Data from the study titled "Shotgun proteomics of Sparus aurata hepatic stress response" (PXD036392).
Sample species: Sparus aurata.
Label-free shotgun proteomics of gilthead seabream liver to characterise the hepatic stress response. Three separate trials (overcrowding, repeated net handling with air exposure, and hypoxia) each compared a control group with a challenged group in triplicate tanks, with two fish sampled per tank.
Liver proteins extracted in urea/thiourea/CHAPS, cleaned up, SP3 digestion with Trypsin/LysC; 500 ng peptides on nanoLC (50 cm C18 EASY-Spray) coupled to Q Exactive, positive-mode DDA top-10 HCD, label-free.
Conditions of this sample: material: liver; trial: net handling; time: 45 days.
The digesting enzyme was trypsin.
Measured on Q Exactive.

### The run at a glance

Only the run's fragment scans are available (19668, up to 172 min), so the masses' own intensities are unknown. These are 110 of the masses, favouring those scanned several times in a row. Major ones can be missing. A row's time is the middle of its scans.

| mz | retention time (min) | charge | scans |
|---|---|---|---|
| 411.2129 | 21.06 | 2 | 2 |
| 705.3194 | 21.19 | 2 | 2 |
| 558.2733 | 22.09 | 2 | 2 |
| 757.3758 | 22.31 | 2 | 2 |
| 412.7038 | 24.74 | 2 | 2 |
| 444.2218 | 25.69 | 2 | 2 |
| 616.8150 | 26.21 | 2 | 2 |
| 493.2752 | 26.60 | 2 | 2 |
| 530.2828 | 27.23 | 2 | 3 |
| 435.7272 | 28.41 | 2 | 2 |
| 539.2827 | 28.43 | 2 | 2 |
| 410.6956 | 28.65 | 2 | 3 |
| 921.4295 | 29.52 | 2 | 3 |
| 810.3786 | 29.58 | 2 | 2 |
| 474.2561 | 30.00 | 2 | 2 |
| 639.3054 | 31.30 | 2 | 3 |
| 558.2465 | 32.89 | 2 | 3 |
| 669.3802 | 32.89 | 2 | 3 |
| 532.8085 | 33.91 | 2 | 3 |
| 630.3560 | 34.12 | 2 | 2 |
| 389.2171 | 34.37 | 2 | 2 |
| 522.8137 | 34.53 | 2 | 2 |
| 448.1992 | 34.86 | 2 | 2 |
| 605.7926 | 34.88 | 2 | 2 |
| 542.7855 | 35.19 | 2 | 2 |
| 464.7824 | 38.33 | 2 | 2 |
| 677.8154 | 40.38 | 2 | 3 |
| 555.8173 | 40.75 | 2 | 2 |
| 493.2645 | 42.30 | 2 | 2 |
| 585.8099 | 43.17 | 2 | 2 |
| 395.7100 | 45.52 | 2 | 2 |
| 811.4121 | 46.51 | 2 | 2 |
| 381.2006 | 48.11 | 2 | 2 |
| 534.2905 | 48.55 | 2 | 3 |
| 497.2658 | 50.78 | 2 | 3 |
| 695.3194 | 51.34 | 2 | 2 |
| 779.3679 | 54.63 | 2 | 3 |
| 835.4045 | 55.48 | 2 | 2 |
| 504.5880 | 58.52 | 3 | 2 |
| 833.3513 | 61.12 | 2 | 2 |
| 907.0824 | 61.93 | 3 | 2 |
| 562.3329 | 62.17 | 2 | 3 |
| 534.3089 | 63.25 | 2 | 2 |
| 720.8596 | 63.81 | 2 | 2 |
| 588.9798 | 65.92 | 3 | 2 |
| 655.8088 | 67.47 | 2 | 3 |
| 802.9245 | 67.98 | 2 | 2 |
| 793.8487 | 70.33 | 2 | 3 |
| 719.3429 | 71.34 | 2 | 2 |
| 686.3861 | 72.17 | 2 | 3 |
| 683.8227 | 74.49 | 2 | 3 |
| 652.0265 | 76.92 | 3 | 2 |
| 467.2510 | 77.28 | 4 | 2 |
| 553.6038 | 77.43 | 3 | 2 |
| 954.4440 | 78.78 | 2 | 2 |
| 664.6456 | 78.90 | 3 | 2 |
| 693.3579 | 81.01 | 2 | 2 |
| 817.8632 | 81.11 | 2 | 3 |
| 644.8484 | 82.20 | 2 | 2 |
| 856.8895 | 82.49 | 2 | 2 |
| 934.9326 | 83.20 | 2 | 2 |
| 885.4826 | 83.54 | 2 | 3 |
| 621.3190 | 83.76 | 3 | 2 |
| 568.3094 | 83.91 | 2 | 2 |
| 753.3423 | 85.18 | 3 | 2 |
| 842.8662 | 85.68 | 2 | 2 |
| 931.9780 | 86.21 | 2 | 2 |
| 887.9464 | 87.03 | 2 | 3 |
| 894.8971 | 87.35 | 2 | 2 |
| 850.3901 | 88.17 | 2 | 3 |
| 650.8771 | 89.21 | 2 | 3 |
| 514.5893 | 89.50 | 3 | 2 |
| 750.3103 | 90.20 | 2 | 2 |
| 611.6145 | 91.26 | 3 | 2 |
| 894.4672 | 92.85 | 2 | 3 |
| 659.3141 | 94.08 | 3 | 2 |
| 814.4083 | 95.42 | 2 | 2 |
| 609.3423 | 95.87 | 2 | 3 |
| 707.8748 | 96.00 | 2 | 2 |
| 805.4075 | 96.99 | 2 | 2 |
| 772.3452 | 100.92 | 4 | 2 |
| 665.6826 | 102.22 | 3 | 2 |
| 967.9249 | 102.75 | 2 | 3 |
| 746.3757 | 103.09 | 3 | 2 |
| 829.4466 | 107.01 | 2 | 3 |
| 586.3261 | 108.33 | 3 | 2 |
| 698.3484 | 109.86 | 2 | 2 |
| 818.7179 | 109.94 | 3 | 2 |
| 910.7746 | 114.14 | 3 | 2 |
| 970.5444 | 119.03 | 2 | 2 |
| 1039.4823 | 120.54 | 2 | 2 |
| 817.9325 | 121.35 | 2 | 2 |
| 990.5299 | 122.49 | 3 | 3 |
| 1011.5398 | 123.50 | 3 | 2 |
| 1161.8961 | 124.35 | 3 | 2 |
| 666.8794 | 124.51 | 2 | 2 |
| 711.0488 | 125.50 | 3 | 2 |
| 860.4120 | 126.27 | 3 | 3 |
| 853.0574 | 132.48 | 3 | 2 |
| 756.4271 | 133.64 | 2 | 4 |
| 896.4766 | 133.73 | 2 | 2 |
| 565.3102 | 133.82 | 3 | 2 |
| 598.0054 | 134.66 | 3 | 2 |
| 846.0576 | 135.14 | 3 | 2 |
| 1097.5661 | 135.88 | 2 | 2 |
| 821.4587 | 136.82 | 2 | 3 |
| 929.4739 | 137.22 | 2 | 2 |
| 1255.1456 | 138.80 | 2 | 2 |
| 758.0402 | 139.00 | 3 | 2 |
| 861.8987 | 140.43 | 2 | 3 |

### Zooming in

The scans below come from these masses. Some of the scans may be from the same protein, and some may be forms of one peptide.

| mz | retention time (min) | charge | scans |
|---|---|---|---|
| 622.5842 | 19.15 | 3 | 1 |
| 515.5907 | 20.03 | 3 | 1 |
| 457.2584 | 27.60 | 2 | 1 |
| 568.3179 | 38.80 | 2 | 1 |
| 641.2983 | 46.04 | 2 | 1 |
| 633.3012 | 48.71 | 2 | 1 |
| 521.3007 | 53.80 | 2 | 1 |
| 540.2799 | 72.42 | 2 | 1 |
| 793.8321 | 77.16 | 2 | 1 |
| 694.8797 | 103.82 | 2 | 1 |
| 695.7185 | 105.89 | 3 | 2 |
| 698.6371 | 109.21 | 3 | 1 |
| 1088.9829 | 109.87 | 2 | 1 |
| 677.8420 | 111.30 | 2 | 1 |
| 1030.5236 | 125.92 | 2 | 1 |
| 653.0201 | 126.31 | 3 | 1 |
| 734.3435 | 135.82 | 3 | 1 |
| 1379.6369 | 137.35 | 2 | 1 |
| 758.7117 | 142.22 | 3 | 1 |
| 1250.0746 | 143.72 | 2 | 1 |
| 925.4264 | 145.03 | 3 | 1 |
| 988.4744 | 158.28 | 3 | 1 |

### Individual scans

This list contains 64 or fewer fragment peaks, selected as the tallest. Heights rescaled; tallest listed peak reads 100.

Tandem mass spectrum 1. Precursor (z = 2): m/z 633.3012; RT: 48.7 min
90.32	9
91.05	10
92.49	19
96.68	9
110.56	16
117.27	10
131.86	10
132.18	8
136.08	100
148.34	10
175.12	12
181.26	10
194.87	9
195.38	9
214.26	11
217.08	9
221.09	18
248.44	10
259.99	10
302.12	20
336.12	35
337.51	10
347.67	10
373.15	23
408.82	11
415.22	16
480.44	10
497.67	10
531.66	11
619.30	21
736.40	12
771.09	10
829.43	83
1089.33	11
Possible identities:
  YGDTPLC[Carbamidomethyl]NAVR (prob. 0.99)
Peak labels: 175.12 (y1 +R); 619.30 (y5); 829.43 (y7 +PL); 415.22 (y7²⁺); 221.09 (b2 +YG); 336.12 (b3 +D); 217.08 (int. DT); 136.08 (Imm-Y)

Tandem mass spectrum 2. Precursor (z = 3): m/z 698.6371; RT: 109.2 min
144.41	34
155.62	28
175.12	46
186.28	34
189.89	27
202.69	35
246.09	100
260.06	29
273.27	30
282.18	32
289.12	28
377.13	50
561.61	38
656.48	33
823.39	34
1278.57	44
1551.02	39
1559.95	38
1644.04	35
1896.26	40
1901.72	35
Possible identities:
  MNMVQPDPGDWNSYFHR (prob. 0.90)
Peak labels: 175.12 (y1 +R); 823.39 (y6); 1278.57 (y10); 246.09 (b2 +MN); 377.13 (b3 +M)

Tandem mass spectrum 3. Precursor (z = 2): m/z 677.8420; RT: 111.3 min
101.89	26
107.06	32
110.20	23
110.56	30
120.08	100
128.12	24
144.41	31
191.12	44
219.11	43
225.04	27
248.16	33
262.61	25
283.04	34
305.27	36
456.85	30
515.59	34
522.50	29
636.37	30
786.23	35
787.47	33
Possible identities:
  AFEQGWGFALTK (prob. 0.90)
Peak labels: 248.16 (y2 +TK); 636.37 (y6); 219.11 (b2 +AF); 191.12 (a2); 120.08 (Imm-F)

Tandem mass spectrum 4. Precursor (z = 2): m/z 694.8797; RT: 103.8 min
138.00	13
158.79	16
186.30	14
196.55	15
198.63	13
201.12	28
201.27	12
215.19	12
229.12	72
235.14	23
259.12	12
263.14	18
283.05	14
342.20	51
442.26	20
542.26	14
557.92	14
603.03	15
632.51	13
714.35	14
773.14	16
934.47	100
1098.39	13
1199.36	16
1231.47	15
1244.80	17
Possible identities:
  DLLIPTYVANNR (prob. 0.90)
Peak labels: 934.47 (y8); 229.12 (b2 +DL); 342.20 (b3 +L); 201.12 (a2); 235.14 (int. YV-CO); 263.14 (int. YV)

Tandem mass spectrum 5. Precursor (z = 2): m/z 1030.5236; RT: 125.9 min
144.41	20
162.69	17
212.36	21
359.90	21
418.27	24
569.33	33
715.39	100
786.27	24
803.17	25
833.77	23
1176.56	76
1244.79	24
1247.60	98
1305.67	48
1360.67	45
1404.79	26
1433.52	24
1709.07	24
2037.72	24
Possible identities:
  VLMDAGLIAGGDMTPEAALSK (prob. 0.90)
Peak labels: 418.27 (y4); 715.39 (y7 +PEA); 1176.56 (y12); 1247.60 (y13 +A); 1360.67 (y14 +I)

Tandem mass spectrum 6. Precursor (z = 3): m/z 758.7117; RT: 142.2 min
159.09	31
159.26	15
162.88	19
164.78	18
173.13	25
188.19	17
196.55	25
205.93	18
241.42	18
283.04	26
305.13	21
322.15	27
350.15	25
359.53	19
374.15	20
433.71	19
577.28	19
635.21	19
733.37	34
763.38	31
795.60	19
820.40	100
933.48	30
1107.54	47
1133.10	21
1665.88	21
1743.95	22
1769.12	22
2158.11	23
Possible identities:
  WYVQGVTSFVSSLGC[Carbamidomethyl]NTLQK (prob. 0.90)
Peak labels: 763.38 (y6); 820.40 (y7 +G); 933.48 (y8 +L); 1107.54 (y10 +SS); 350.15 (b2 +WY); 577.28 (b4 +VQ); 733.37 (b6 +GV); 322.15 (a2); 159.09 (Imm-W)

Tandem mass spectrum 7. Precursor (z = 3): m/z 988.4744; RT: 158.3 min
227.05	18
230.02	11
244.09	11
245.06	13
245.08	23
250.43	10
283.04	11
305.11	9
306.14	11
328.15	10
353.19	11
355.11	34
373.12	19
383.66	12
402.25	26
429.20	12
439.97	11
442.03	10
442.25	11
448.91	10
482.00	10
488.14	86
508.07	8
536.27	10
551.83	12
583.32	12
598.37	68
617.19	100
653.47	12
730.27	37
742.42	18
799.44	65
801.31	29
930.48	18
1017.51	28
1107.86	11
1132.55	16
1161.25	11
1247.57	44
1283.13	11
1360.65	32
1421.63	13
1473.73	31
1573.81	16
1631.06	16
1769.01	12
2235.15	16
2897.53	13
Possible identities:
  C[Pyro-carbamidomethyl]TQDELAASAFLTVLLDDSMGGSPVQVR (prob. 0.75)
  something else (prob. 0.25)
Peak labels: 402.25 (y3 +QVR); 598.37 (y5 +PV); 742.42 (y7 +GS); 799.44 (y8 +G); 930.48 (y9 +M); 1017.51 (y10 +S); 1132.55 (y11 +D); 1247.57 (y12 +D); 1360.65 (y13 +L); 1473.73 (y14 +L); 245.06 (b2 +C[Pyro-carbamidomethyl]T); 373.12 (b3 +Q); 488.14 (b4 +D); 617.19 (b5 +E); 730.27 (b6 +L); 801.31 (b7 +A); 227.05 (b2-H2O); 355.11 (b3-H2O); 244.09 (int. QD); 245.08 (int. DE); 306.14 (int. SAF); 429.20 (int. DELA)

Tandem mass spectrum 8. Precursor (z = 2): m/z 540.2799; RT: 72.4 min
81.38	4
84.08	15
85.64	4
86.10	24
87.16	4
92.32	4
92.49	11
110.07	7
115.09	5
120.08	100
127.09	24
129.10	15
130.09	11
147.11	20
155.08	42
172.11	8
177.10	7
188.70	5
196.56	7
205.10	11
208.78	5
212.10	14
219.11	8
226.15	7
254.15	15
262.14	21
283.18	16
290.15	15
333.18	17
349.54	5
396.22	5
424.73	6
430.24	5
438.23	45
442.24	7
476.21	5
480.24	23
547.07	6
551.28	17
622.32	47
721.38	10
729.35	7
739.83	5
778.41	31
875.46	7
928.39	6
Possible identities:
  FGPGVAAFADK (prob. 0.99)
Peak labels: 147.11 (y1 +K); 262.14 (y2 +D); 333.18 (y3 +A); 480.24 (y4 +F); 551.28 (y5 +A); 622.32 (y6 +A); 721.38 (y7 +V); 778.41 (y8 +G); 875.46 (y9 +P); 438.23 (y9²⁺); 205.10 (b2 +FG); 129.10 (y1-H2O); 130.09 (y1-NH3); 177.10 (a2); 127.09 (int. GP-CO); 155.08 (int. GP); 212.10 (int. GPG); 219.11 (int. AF); 254.15 (int. PGV); 290.15 (int. AAF); 396.22 (int. PGVAA); 84.08 (Imm-K-NH3); 120.08 (Imm-F)

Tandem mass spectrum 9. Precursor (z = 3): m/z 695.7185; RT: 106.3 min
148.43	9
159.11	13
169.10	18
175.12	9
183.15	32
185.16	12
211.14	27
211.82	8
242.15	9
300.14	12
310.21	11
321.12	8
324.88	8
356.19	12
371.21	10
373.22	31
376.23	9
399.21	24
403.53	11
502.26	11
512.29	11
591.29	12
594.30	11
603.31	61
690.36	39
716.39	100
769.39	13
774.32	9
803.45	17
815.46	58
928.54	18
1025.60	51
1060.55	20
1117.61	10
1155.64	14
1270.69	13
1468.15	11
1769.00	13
Possible identities:
  KYPAMVIQEPLVLTEPTR (prob. 0.99)
Peak labels: 175.12 (y1 +R); 373.22 (y3 +PT); 502.26 (y4 +E); 603.31 (y5 +T); 716.39 (y6 +L); 815.46 (y7 +V); 928.54 (y8 +L); 1025.60 (y9 +P); 591.29 (b5); 690.36 (b6 +V); 803.45 (b7 +I); 1060.55 (b9 +QE); 1270.69 (b11 +PL); 356.19 (y3-NH3); 169.10 (int. PA); 183.15 (int. PL-CO); 211.14 (int. PL); 242.15 (int. IQ); 300.14 (int. PAM); 310.21 (int. PLV); 399.21 (int. PAMV); 512.29 (int. PAMVI)

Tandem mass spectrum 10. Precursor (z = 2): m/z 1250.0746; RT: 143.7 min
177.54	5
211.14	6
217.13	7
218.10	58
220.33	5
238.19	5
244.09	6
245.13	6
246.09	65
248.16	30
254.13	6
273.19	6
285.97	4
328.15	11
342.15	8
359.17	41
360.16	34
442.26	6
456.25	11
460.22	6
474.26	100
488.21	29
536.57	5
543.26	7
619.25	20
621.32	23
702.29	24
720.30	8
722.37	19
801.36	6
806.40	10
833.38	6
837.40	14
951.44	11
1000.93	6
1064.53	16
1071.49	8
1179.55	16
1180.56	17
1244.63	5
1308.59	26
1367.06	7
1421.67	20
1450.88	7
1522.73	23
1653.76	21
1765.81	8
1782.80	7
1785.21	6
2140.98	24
Possible identities:
  NMIPFDQMTIEDLNDTFPETK (prob. 0.99)
Peak labels: 248.16 (y2 +TK); 474.26 (y4 +PE); 621.32 (y5 +F); 722.37 (y6 +T); 837.40 (y7 +D); 951.44 (y8 +N); 1064.53 (y9 +L); 1179.55 (y10 +D); 1308.59 (y11 +E); 1421.67 (y12 +I); 1522.73 (y13 +T); 1653.76 (y14 +M); 2140.98 (y18); 246.09 (b2 +NM); 359.17 (b3 +I); 456.25 (y4-H2O); 342.15 (b3-NH3); 218.10 (a2); 211.14 (int. IP); 217.13 (int. PF-CO); 244.09 (int. DQ); 245.13 (int. PF); 328.15 (int. PET); 360.16 (int. PFD); 488.21 (int. PFDQ); 619.25 (int. PFDQM); 720.30 (int. PFDQMT); 1180.56 (y10+i)

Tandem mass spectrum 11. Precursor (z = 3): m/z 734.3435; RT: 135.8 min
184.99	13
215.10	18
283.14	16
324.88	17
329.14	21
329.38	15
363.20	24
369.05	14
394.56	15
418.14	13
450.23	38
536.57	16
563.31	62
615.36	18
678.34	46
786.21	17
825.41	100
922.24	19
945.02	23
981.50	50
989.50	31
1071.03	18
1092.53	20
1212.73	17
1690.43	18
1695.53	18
Possible identities:
  VDNIDVFC[Carbamidomethyl]EQGVFDLSSTR (prob. 0.90)
Peak labels: 363.20 (y3 +STR); 450.23 (y4 +S); 563.31 (y5 +L); 678.34 (y6 +D); 825.41 (y7 +F); 981.50 (y9 +GV); 215.10 (b2 +VD); 329.14 (b3 +N); 1092.53 (y10-NH3); 418.14 (int. C[Carbamidomethyl]EQ)

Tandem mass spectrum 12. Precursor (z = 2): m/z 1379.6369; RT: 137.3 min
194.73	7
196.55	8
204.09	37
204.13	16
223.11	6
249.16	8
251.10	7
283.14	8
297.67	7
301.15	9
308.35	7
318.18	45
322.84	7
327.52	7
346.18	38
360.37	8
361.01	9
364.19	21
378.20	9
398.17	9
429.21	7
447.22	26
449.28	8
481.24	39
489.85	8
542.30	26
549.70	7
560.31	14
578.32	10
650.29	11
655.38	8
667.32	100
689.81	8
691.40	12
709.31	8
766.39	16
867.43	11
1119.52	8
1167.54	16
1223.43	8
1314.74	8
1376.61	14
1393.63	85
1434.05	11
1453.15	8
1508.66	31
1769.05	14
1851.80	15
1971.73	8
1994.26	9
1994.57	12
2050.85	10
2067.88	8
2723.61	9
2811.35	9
Possible identities:
  LSYITLDTDDIDPEGNETVWYNGK (prob. 0.99)
Peak labels: 204.13 (y2 +GK); 318.18 (y3 +N); 481.24 (y4 +Y); 667.32 (y5 +W); 766.39 (y6 +V); 867.43 (y7 +T); 1167.54 (y10 +GNE); 1393.63 (y12 +PE); 1508.66 (y13 +D); 1851.80 (y16 +DDI); 2067.88 (y18 +DT); 364.19 (b3 +LSY); 578.32 (b5 +IT); 691.40 (b6 +L); 301.15 (y3-NH3); 650.29 (y5-NH3); 1376.61 (y12-NH3); 2050.85 (y18-NH3); 346.18 (b3-H2O); 560.31 (b5-H2O); 1119.52 (b10-H2O); 223.11 (int. SY-CO); 251.10 (int. SY); 378.20 (int. YIT); 398.17 (int. PEGN)

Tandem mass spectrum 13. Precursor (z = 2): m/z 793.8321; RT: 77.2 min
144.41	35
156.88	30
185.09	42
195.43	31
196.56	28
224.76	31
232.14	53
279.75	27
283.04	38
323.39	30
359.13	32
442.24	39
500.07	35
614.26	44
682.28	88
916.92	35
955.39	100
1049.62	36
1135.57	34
Possible identities:
  EMGSNLC[Carbamidomethyl]LGDYDGR (prob. 0.60)
  something else (prob. 0.40)
Peak labels: 232.14 (y2 +GR); 682.28 (y6); 955.39 (y8 +C[Carbamidomethyl]L); 614.26 (b6-H2O)

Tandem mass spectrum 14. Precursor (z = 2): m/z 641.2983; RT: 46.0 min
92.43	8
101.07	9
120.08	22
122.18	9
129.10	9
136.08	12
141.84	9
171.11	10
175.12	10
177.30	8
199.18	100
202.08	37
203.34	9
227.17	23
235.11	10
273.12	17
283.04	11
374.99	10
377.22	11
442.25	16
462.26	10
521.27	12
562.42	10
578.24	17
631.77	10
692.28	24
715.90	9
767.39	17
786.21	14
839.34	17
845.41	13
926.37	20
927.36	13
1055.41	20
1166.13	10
Possible identities:
  LIESFNC[Carbamidomethyl]NER (prob. 0.99)
Peak labels: 175.12 (y1 +R); 578.24 (y4 +C[Carbamidomethyl]NE); 692.28 (y5 +N); 839.34 (y6 +F); 926.37 (y7 +S); 1055.41 (y8 +E); 227.17 (b2 +LI); 199.18 (a2); 235.11 (int. SF); 120.08 (Imm-F)

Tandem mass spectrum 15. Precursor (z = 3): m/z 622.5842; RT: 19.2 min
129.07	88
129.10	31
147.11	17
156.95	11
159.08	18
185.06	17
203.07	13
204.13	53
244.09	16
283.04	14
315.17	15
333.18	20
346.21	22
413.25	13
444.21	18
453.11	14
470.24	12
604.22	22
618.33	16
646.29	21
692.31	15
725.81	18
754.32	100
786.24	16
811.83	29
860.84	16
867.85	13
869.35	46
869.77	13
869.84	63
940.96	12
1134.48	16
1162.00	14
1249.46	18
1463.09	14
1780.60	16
Possible identities:
  GADDGC[Carbamidomethyl]RPESEC[Carbamidomethyl]AQEGK (prob. 0.99)
Peak labels: 147.11 (y1 +K); 204.13 (y2 +G); 333.18 (y3 +E); 692.31 (y6 +C[Carbamidomethyl]AQ); 1134.48 (y10); 725.81 (y12²⁺ +C[Carbamidomethyl]R); 754.32 (y13²⁺ +G); 811.83 (y14²⁺ +D); 869.35 (y15²⁺ +D); 129.07 (b2 +GA); 244.09 (b3 +D); 129.10 (y1-H2O); 315.17 (y3-H2O); 444.21 (y4-NH3); 860.84 (y15-NH3²⁺); 869.84 (y15²⁺+i)

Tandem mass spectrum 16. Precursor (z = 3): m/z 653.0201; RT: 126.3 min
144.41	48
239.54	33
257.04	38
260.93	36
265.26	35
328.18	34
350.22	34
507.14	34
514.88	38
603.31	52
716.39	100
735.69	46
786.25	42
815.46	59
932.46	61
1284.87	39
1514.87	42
Compared with scan 9, this peptide measures about 128.10 Da lighter. Recurring here: scan 9's y5, y6 and y7. Moved by the same mass: that scan's b9 to 932.46 (b8 here).
Possible identities:
  YPAMVIQEPLVLTEPTR (prob. 0.90)
Peak labels: 603.31 (y5); 716.39 (y6 +L); 815.46 (y7 +V); 932.46 (b8)

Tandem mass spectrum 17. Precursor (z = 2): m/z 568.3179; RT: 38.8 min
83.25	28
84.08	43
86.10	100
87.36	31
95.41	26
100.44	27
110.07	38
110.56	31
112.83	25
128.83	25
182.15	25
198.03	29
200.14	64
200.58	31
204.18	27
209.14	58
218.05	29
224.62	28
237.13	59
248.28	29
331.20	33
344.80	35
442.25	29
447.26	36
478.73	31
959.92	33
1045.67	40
Possible identities: unidentified

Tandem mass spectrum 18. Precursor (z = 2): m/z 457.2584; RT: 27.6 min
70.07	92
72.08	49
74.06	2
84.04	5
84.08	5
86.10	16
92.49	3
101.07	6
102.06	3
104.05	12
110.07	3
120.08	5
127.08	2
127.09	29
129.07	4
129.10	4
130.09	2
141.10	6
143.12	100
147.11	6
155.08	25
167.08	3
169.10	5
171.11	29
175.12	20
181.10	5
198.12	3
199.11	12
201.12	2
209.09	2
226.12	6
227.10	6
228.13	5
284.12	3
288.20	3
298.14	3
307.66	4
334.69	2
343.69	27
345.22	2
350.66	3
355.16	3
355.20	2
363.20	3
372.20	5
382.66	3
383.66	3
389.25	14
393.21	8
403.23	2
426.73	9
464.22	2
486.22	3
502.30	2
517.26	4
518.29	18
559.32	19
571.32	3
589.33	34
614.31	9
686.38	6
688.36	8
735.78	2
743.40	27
Possible identities:
  AVGPAETIR (prob. 0.99)
Peak labels: 175.12 (y1 +R); 288.20 (y2 +I); 389.25 (y3 +T); 518.29 (y4 +E); 589.33 (y5 +A); 686.38 (y6 +P); 343.69 (y6²⁺); 743.40 (y7 +G); 372.20 (y7²⁺); 171.11 (b2 +AV); 228.13 (b3 +G); 571.32 (y5-H2O); 334.69 (y6-H2O²⁺); 363.20 (y7-H2O²⁺); 143.12 (a2); 127.09 (int. GP-CO); 141.10 (int. PA-CO); 155.08 (int. GP); 169.10 (int. PA); 226.12 (int. GPA); 298.14 (int. PAE); 355.16 (int. GPAE); 70.07 (Imm-P); 72.08 (Imm-V); 74.06 (Imm-T); 84.04 (Imm-E-H2O); 86.10 (Imm-L/I); 102.06 (Imm-E)

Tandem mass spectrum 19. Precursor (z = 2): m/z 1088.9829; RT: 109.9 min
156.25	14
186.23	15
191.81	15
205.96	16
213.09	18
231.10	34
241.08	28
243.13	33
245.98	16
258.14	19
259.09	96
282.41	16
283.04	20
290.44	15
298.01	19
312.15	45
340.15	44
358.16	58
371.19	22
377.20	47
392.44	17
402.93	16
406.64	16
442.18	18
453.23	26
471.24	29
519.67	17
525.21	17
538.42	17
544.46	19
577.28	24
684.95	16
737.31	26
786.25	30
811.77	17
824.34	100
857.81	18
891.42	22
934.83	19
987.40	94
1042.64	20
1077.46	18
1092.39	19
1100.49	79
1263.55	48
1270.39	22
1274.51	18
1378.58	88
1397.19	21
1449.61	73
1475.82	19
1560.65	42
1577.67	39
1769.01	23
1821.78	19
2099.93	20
Possible identities:
  EEVLEQADYLYSC[Carbamidomethyl]AETEK (prob. 0.99)
Peak labels: 377.20 (y3 +TEK); 577.28 (y5 +AE); 737.31 (y6 +C[Carbamidomethyl]); 824.34 (y7 +S); 987.40 (y8 +Y); 1100.49 (y9 +L); 1263.55 (y10 +Y); 1378.58 (y11 +D); 1449.61 (y12 +A); 1577.67 (y13 +Q); 259.09 (b2 +EE); 358.16 (b3 +V); 471.24 (b4 +L); 1077.46 (b9); 258.14 (y2-H2O); 1560.65 (y13-NH3); 241.08 (b2-H2O); 340.15 (b3-H2O); 453.23 (b4-H2O); 231.10 (a2); 243.13 (int. LE); 371.19 (int. LEQ)

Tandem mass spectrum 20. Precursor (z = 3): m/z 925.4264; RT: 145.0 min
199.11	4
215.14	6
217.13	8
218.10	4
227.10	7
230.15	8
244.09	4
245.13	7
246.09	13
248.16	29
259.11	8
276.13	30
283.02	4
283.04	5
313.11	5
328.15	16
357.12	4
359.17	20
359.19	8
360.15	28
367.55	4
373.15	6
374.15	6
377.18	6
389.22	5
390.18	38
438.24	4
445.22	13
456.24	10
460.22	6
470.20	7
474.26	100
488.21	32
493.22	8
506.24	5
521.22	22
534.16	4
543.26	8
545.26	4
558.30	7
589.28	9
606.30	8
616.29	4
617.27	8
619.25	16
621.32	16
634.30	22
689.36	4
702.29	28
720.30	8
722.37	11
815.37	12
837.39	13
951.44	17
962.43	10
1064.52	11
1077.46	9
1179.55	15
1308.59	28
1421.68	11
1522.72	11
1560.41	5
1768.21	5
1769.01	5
Against scan 10, this peptide measures about 275.12 Da heavier. Shared peaks include scan 10's y6, y7, y8, y9, y10, y11, y12 and y13. Shifted by that mass: scan 10's b2 to 521.22 (b4 here), b3 to 634.30 (b5 here).
Possible identities:
  FQNMIPFDQMTIEDLNDTFPETK (prob. 0.99)
Peak labels: 248.16 (y2 +TK); 474.26 (y4 +PE); 621.32 (y5 +F); 722.37 (y6 +T); 837.39 (y7 +D); 951.44 (y8 +N); 1064.52 (y9 +L); 1179.55 (y10 +D); 1308.59 (y11 +E); 1421.68 (y12 +I); 1522.72 (y13 +T); 276.13 (b2 +FQ); 390.18 (b3 +N); 521.22 (b4 +M); 634.30 (b5 +I); 230.15 (y2-H2O); 359.19 (y3-H2O); 456.24 (y4-H2O); 259.11 (b2-NH3); 373.15 (b3-NH3); 616.29 (b5-H2O); 617.27 (b5-NH3); 493.22 (a4); 606.30 (a5); 199.11 (int. PE-CO); 215.14 (int. TI); 217.13 (int. PF-CO); 218.10 (int. NM-CO); 227.10 (int. PE); 244.09 (int. DQ); 245.13 (int. PF); 246.09 (int. NM); 328.15 (int. PET); 359.17 (int. NMI); 360.15 (int. PFD); 374.15 (int. QNM); 488.21 (int. PFDQ); 619.25 (int. PFDQM); 720.30 (int. PFDQMT)

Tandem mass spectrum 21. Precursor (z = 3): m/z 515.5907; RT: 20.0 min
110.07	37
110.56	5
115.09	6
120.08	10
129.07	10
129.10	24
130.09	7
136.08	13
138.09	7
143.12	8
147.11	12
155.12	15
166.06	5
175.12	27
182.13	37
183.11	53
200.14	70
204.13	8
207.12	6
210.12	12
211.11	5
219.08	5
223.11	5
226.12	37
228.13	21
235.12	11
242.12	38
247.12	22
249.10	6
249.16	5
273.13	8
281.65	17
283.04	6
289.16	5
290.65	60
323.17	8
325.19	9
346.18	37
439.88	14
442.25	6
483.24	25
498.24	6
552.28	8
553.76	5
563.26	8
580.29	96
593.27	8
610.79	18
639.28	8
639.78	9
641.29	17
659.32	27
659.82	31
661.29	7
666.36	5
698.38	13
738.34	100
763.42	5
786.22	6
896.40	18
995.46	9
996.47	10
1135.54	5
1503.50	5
Possible identities:
  QVPPQVNSDPHGNR (prob. 0.99)
Peak labels: 175.12 (y1 +R); 289.16 (y2 +N); 346.18 (y3 +G); 483.24 (y4 +H); 242.12 (y4²⁺); 580.29 (y5 +P); 290.65 (y5²⁺); 896.40 (y8 +NSD); 995.46 (y9 +V); 498.24 (y9²⁺); 610.79 (y11²⁺ +PQ); 659.32 (y12²⁺ +P); 439.88 (y12³⁺); 228.13 (b2 +QV); 325.19 (b3 +P); 763.42 (b7); 563.26 (y5-NH3); 210.12 (b2-H2O); 211.11 (b2-NH3); 200.14 (a2); 207.12 (int. PH-CO); 226.12 (int. PQ); 235.12 (int. PH); 323.17 (int. PPQ); 641.29 (int. PQVNSD); 110.07 (Imm-H); 659.82 (y12²⁺+i); 996.47 (y9+i)

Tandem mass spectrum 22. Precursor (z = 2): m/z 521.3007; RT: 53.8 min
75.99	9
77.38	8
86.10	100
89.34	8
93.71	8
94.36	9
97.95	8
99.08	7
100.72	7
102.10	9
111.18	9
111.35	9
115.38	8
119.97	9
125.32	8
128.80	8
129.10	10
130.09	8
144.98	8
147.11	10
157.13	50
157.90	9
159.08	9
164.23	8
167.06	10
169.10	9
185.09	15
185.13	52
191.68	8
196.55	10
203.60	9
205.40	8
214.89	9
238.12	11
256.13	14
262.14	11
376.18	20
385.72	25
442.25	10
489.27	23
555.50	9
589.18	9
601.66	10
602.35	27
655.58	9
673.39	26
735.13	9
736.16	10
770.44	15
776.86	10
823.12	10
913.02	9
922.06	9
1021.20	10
Possible identities:
  LASPAILNDK (prob. 0.99)
Peak labels: 147.11 (y1 +K); 262.14 (y2 +D); 376.18 (y3 +N); 489.27 (y4 +L); 602.35 (y5 +I); 673.39 (y6 +A); 770.44 (y7 +P); 385.72 (y7²⁺); 185.13 (b2 +LA); 129.10 (y1-H2O); 130.09 (y1-NH3); 157.13 (a2); 159.08 (int. AS); 169.10 (int. PA); 185.09 (int. SP); 238.12 (int. ASP-H2O); 256.13 (int. ASP); 86.10 (Imm-L/I)

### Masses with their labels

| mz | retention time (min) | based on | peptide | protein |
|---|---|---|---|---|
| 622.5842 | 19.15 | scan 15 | GADDGC[Carbamidomethyl]RPESEC[Carbamidomethyl]AQEGK | adam10a |
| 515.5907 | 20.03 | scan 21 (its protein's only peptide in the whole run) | QVPPQVNSDPHGNR | DDHD2 (rests on one peptide) |
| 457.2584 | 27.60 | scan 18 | AVGPAETIR | AMDHD1 |
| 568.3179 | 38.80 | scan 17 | not assigned | - |
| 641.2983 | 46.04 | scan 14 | LIESFNC[Carbamidomethyl]NER | akr1a1a |
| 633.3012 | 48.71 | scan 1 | YGDTPLC[Carbamidomethyl]NAVR | ASPG |
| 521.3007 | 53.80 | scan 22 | LASPAILNDK | Proproteinase E-like (A0A671WL09) |
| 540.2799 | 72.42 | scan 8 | FGPGVAAFADK | ATP5PB |
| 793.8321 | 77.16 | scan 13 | EMGSNLC[Carbamidomethyl]LGDYDGR (uncertain) | ASPG, if the peptide is right |
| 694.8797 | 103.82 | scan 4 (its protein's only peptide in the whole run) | DLLIPTYVANNR | EBP (rests on one peptide) |
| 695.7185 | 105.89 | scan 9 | KYPAMVIQEPLVLTEPTR | DMGDH |
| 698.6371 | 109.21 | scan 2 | MNMVQPDPGDWNSYFHR | Sulfotransferase (A0A671VKQ3) |
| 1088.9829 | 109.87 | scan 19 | EEVLEQADYLYSC[Carbamidomethyl]AETEK | rmdn1 |
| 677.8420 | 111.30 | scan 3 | AFEQGWGFALTK | DPYD |
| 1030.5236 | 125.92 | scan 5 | VLMDAGLIAGGDMTPEAALSK | ASPG |
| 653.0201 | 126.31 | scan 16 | YPAMVIQEPLVLTEPTR | DMGDH |
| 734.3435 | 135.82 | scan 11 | VDNIDVFC[Carbamidomethyl]EQGVFDLSSTR | AMDHD1 |
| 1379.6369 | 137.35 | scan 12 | LSYITLDTDDIDPEGNETVWYNGK | DMGDH |
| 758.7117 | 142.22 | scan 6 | WYVQGVTSFVSSLGC[Carbamidomethyl]NTLQK | Proproteinase E-like (A0A671WL09) |
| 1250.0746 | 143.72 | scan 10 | NMIPFDQMTIEDLNDTFPETK | ATP synthase subunit d, mitochondrial (A0A671TY78) |
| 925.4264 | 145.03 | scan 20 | FQNMIPFDQMTIEDLNDTFPETK | ATP synthase subunit d, mitochondrial (A0A671TY78) |
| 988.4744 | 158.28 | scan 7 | C[Pyro-carbamidomethyl]TQDELAASAFLTVLLDDSMGGSPVQVR (uncertain) | scinlb, if the peptide is right |

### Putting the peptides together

- Scans 1 and 5: 2 peptides of asparaginase (ASPG, A0A671UXT4). These scans cover residues 385-405 and 537-547 of its 663 residues. Scan 13 may belong here too.
- Scans 6 and 22: 2 peptides of Proproteinase E-like (LOC115591486, A0A671WL09). These scans cover residues 126-135 and 227-246 of its 267 residues.
- Scans 9, 12 and 16: 3 peptides of Dimethylglycine dehydrogenase, mitochondrial (DMGDH, A0A671VKX2). These scans cover residues 777-800 and 842-859 of its 870 residues.
- Scans 10 and 20: 2 peptides of ATP synthase subunit d, mitochondrial (LOC115584057, A0A671TY78). These scans cover residues 145-167 of its 184 residues.
- Scans 11 and 18: 2 peptides of Probable imidazolonepropionase (AMDHD1, A0A671WWB4). These scans cover residues 52-60 and 226-244 of its 432 residues.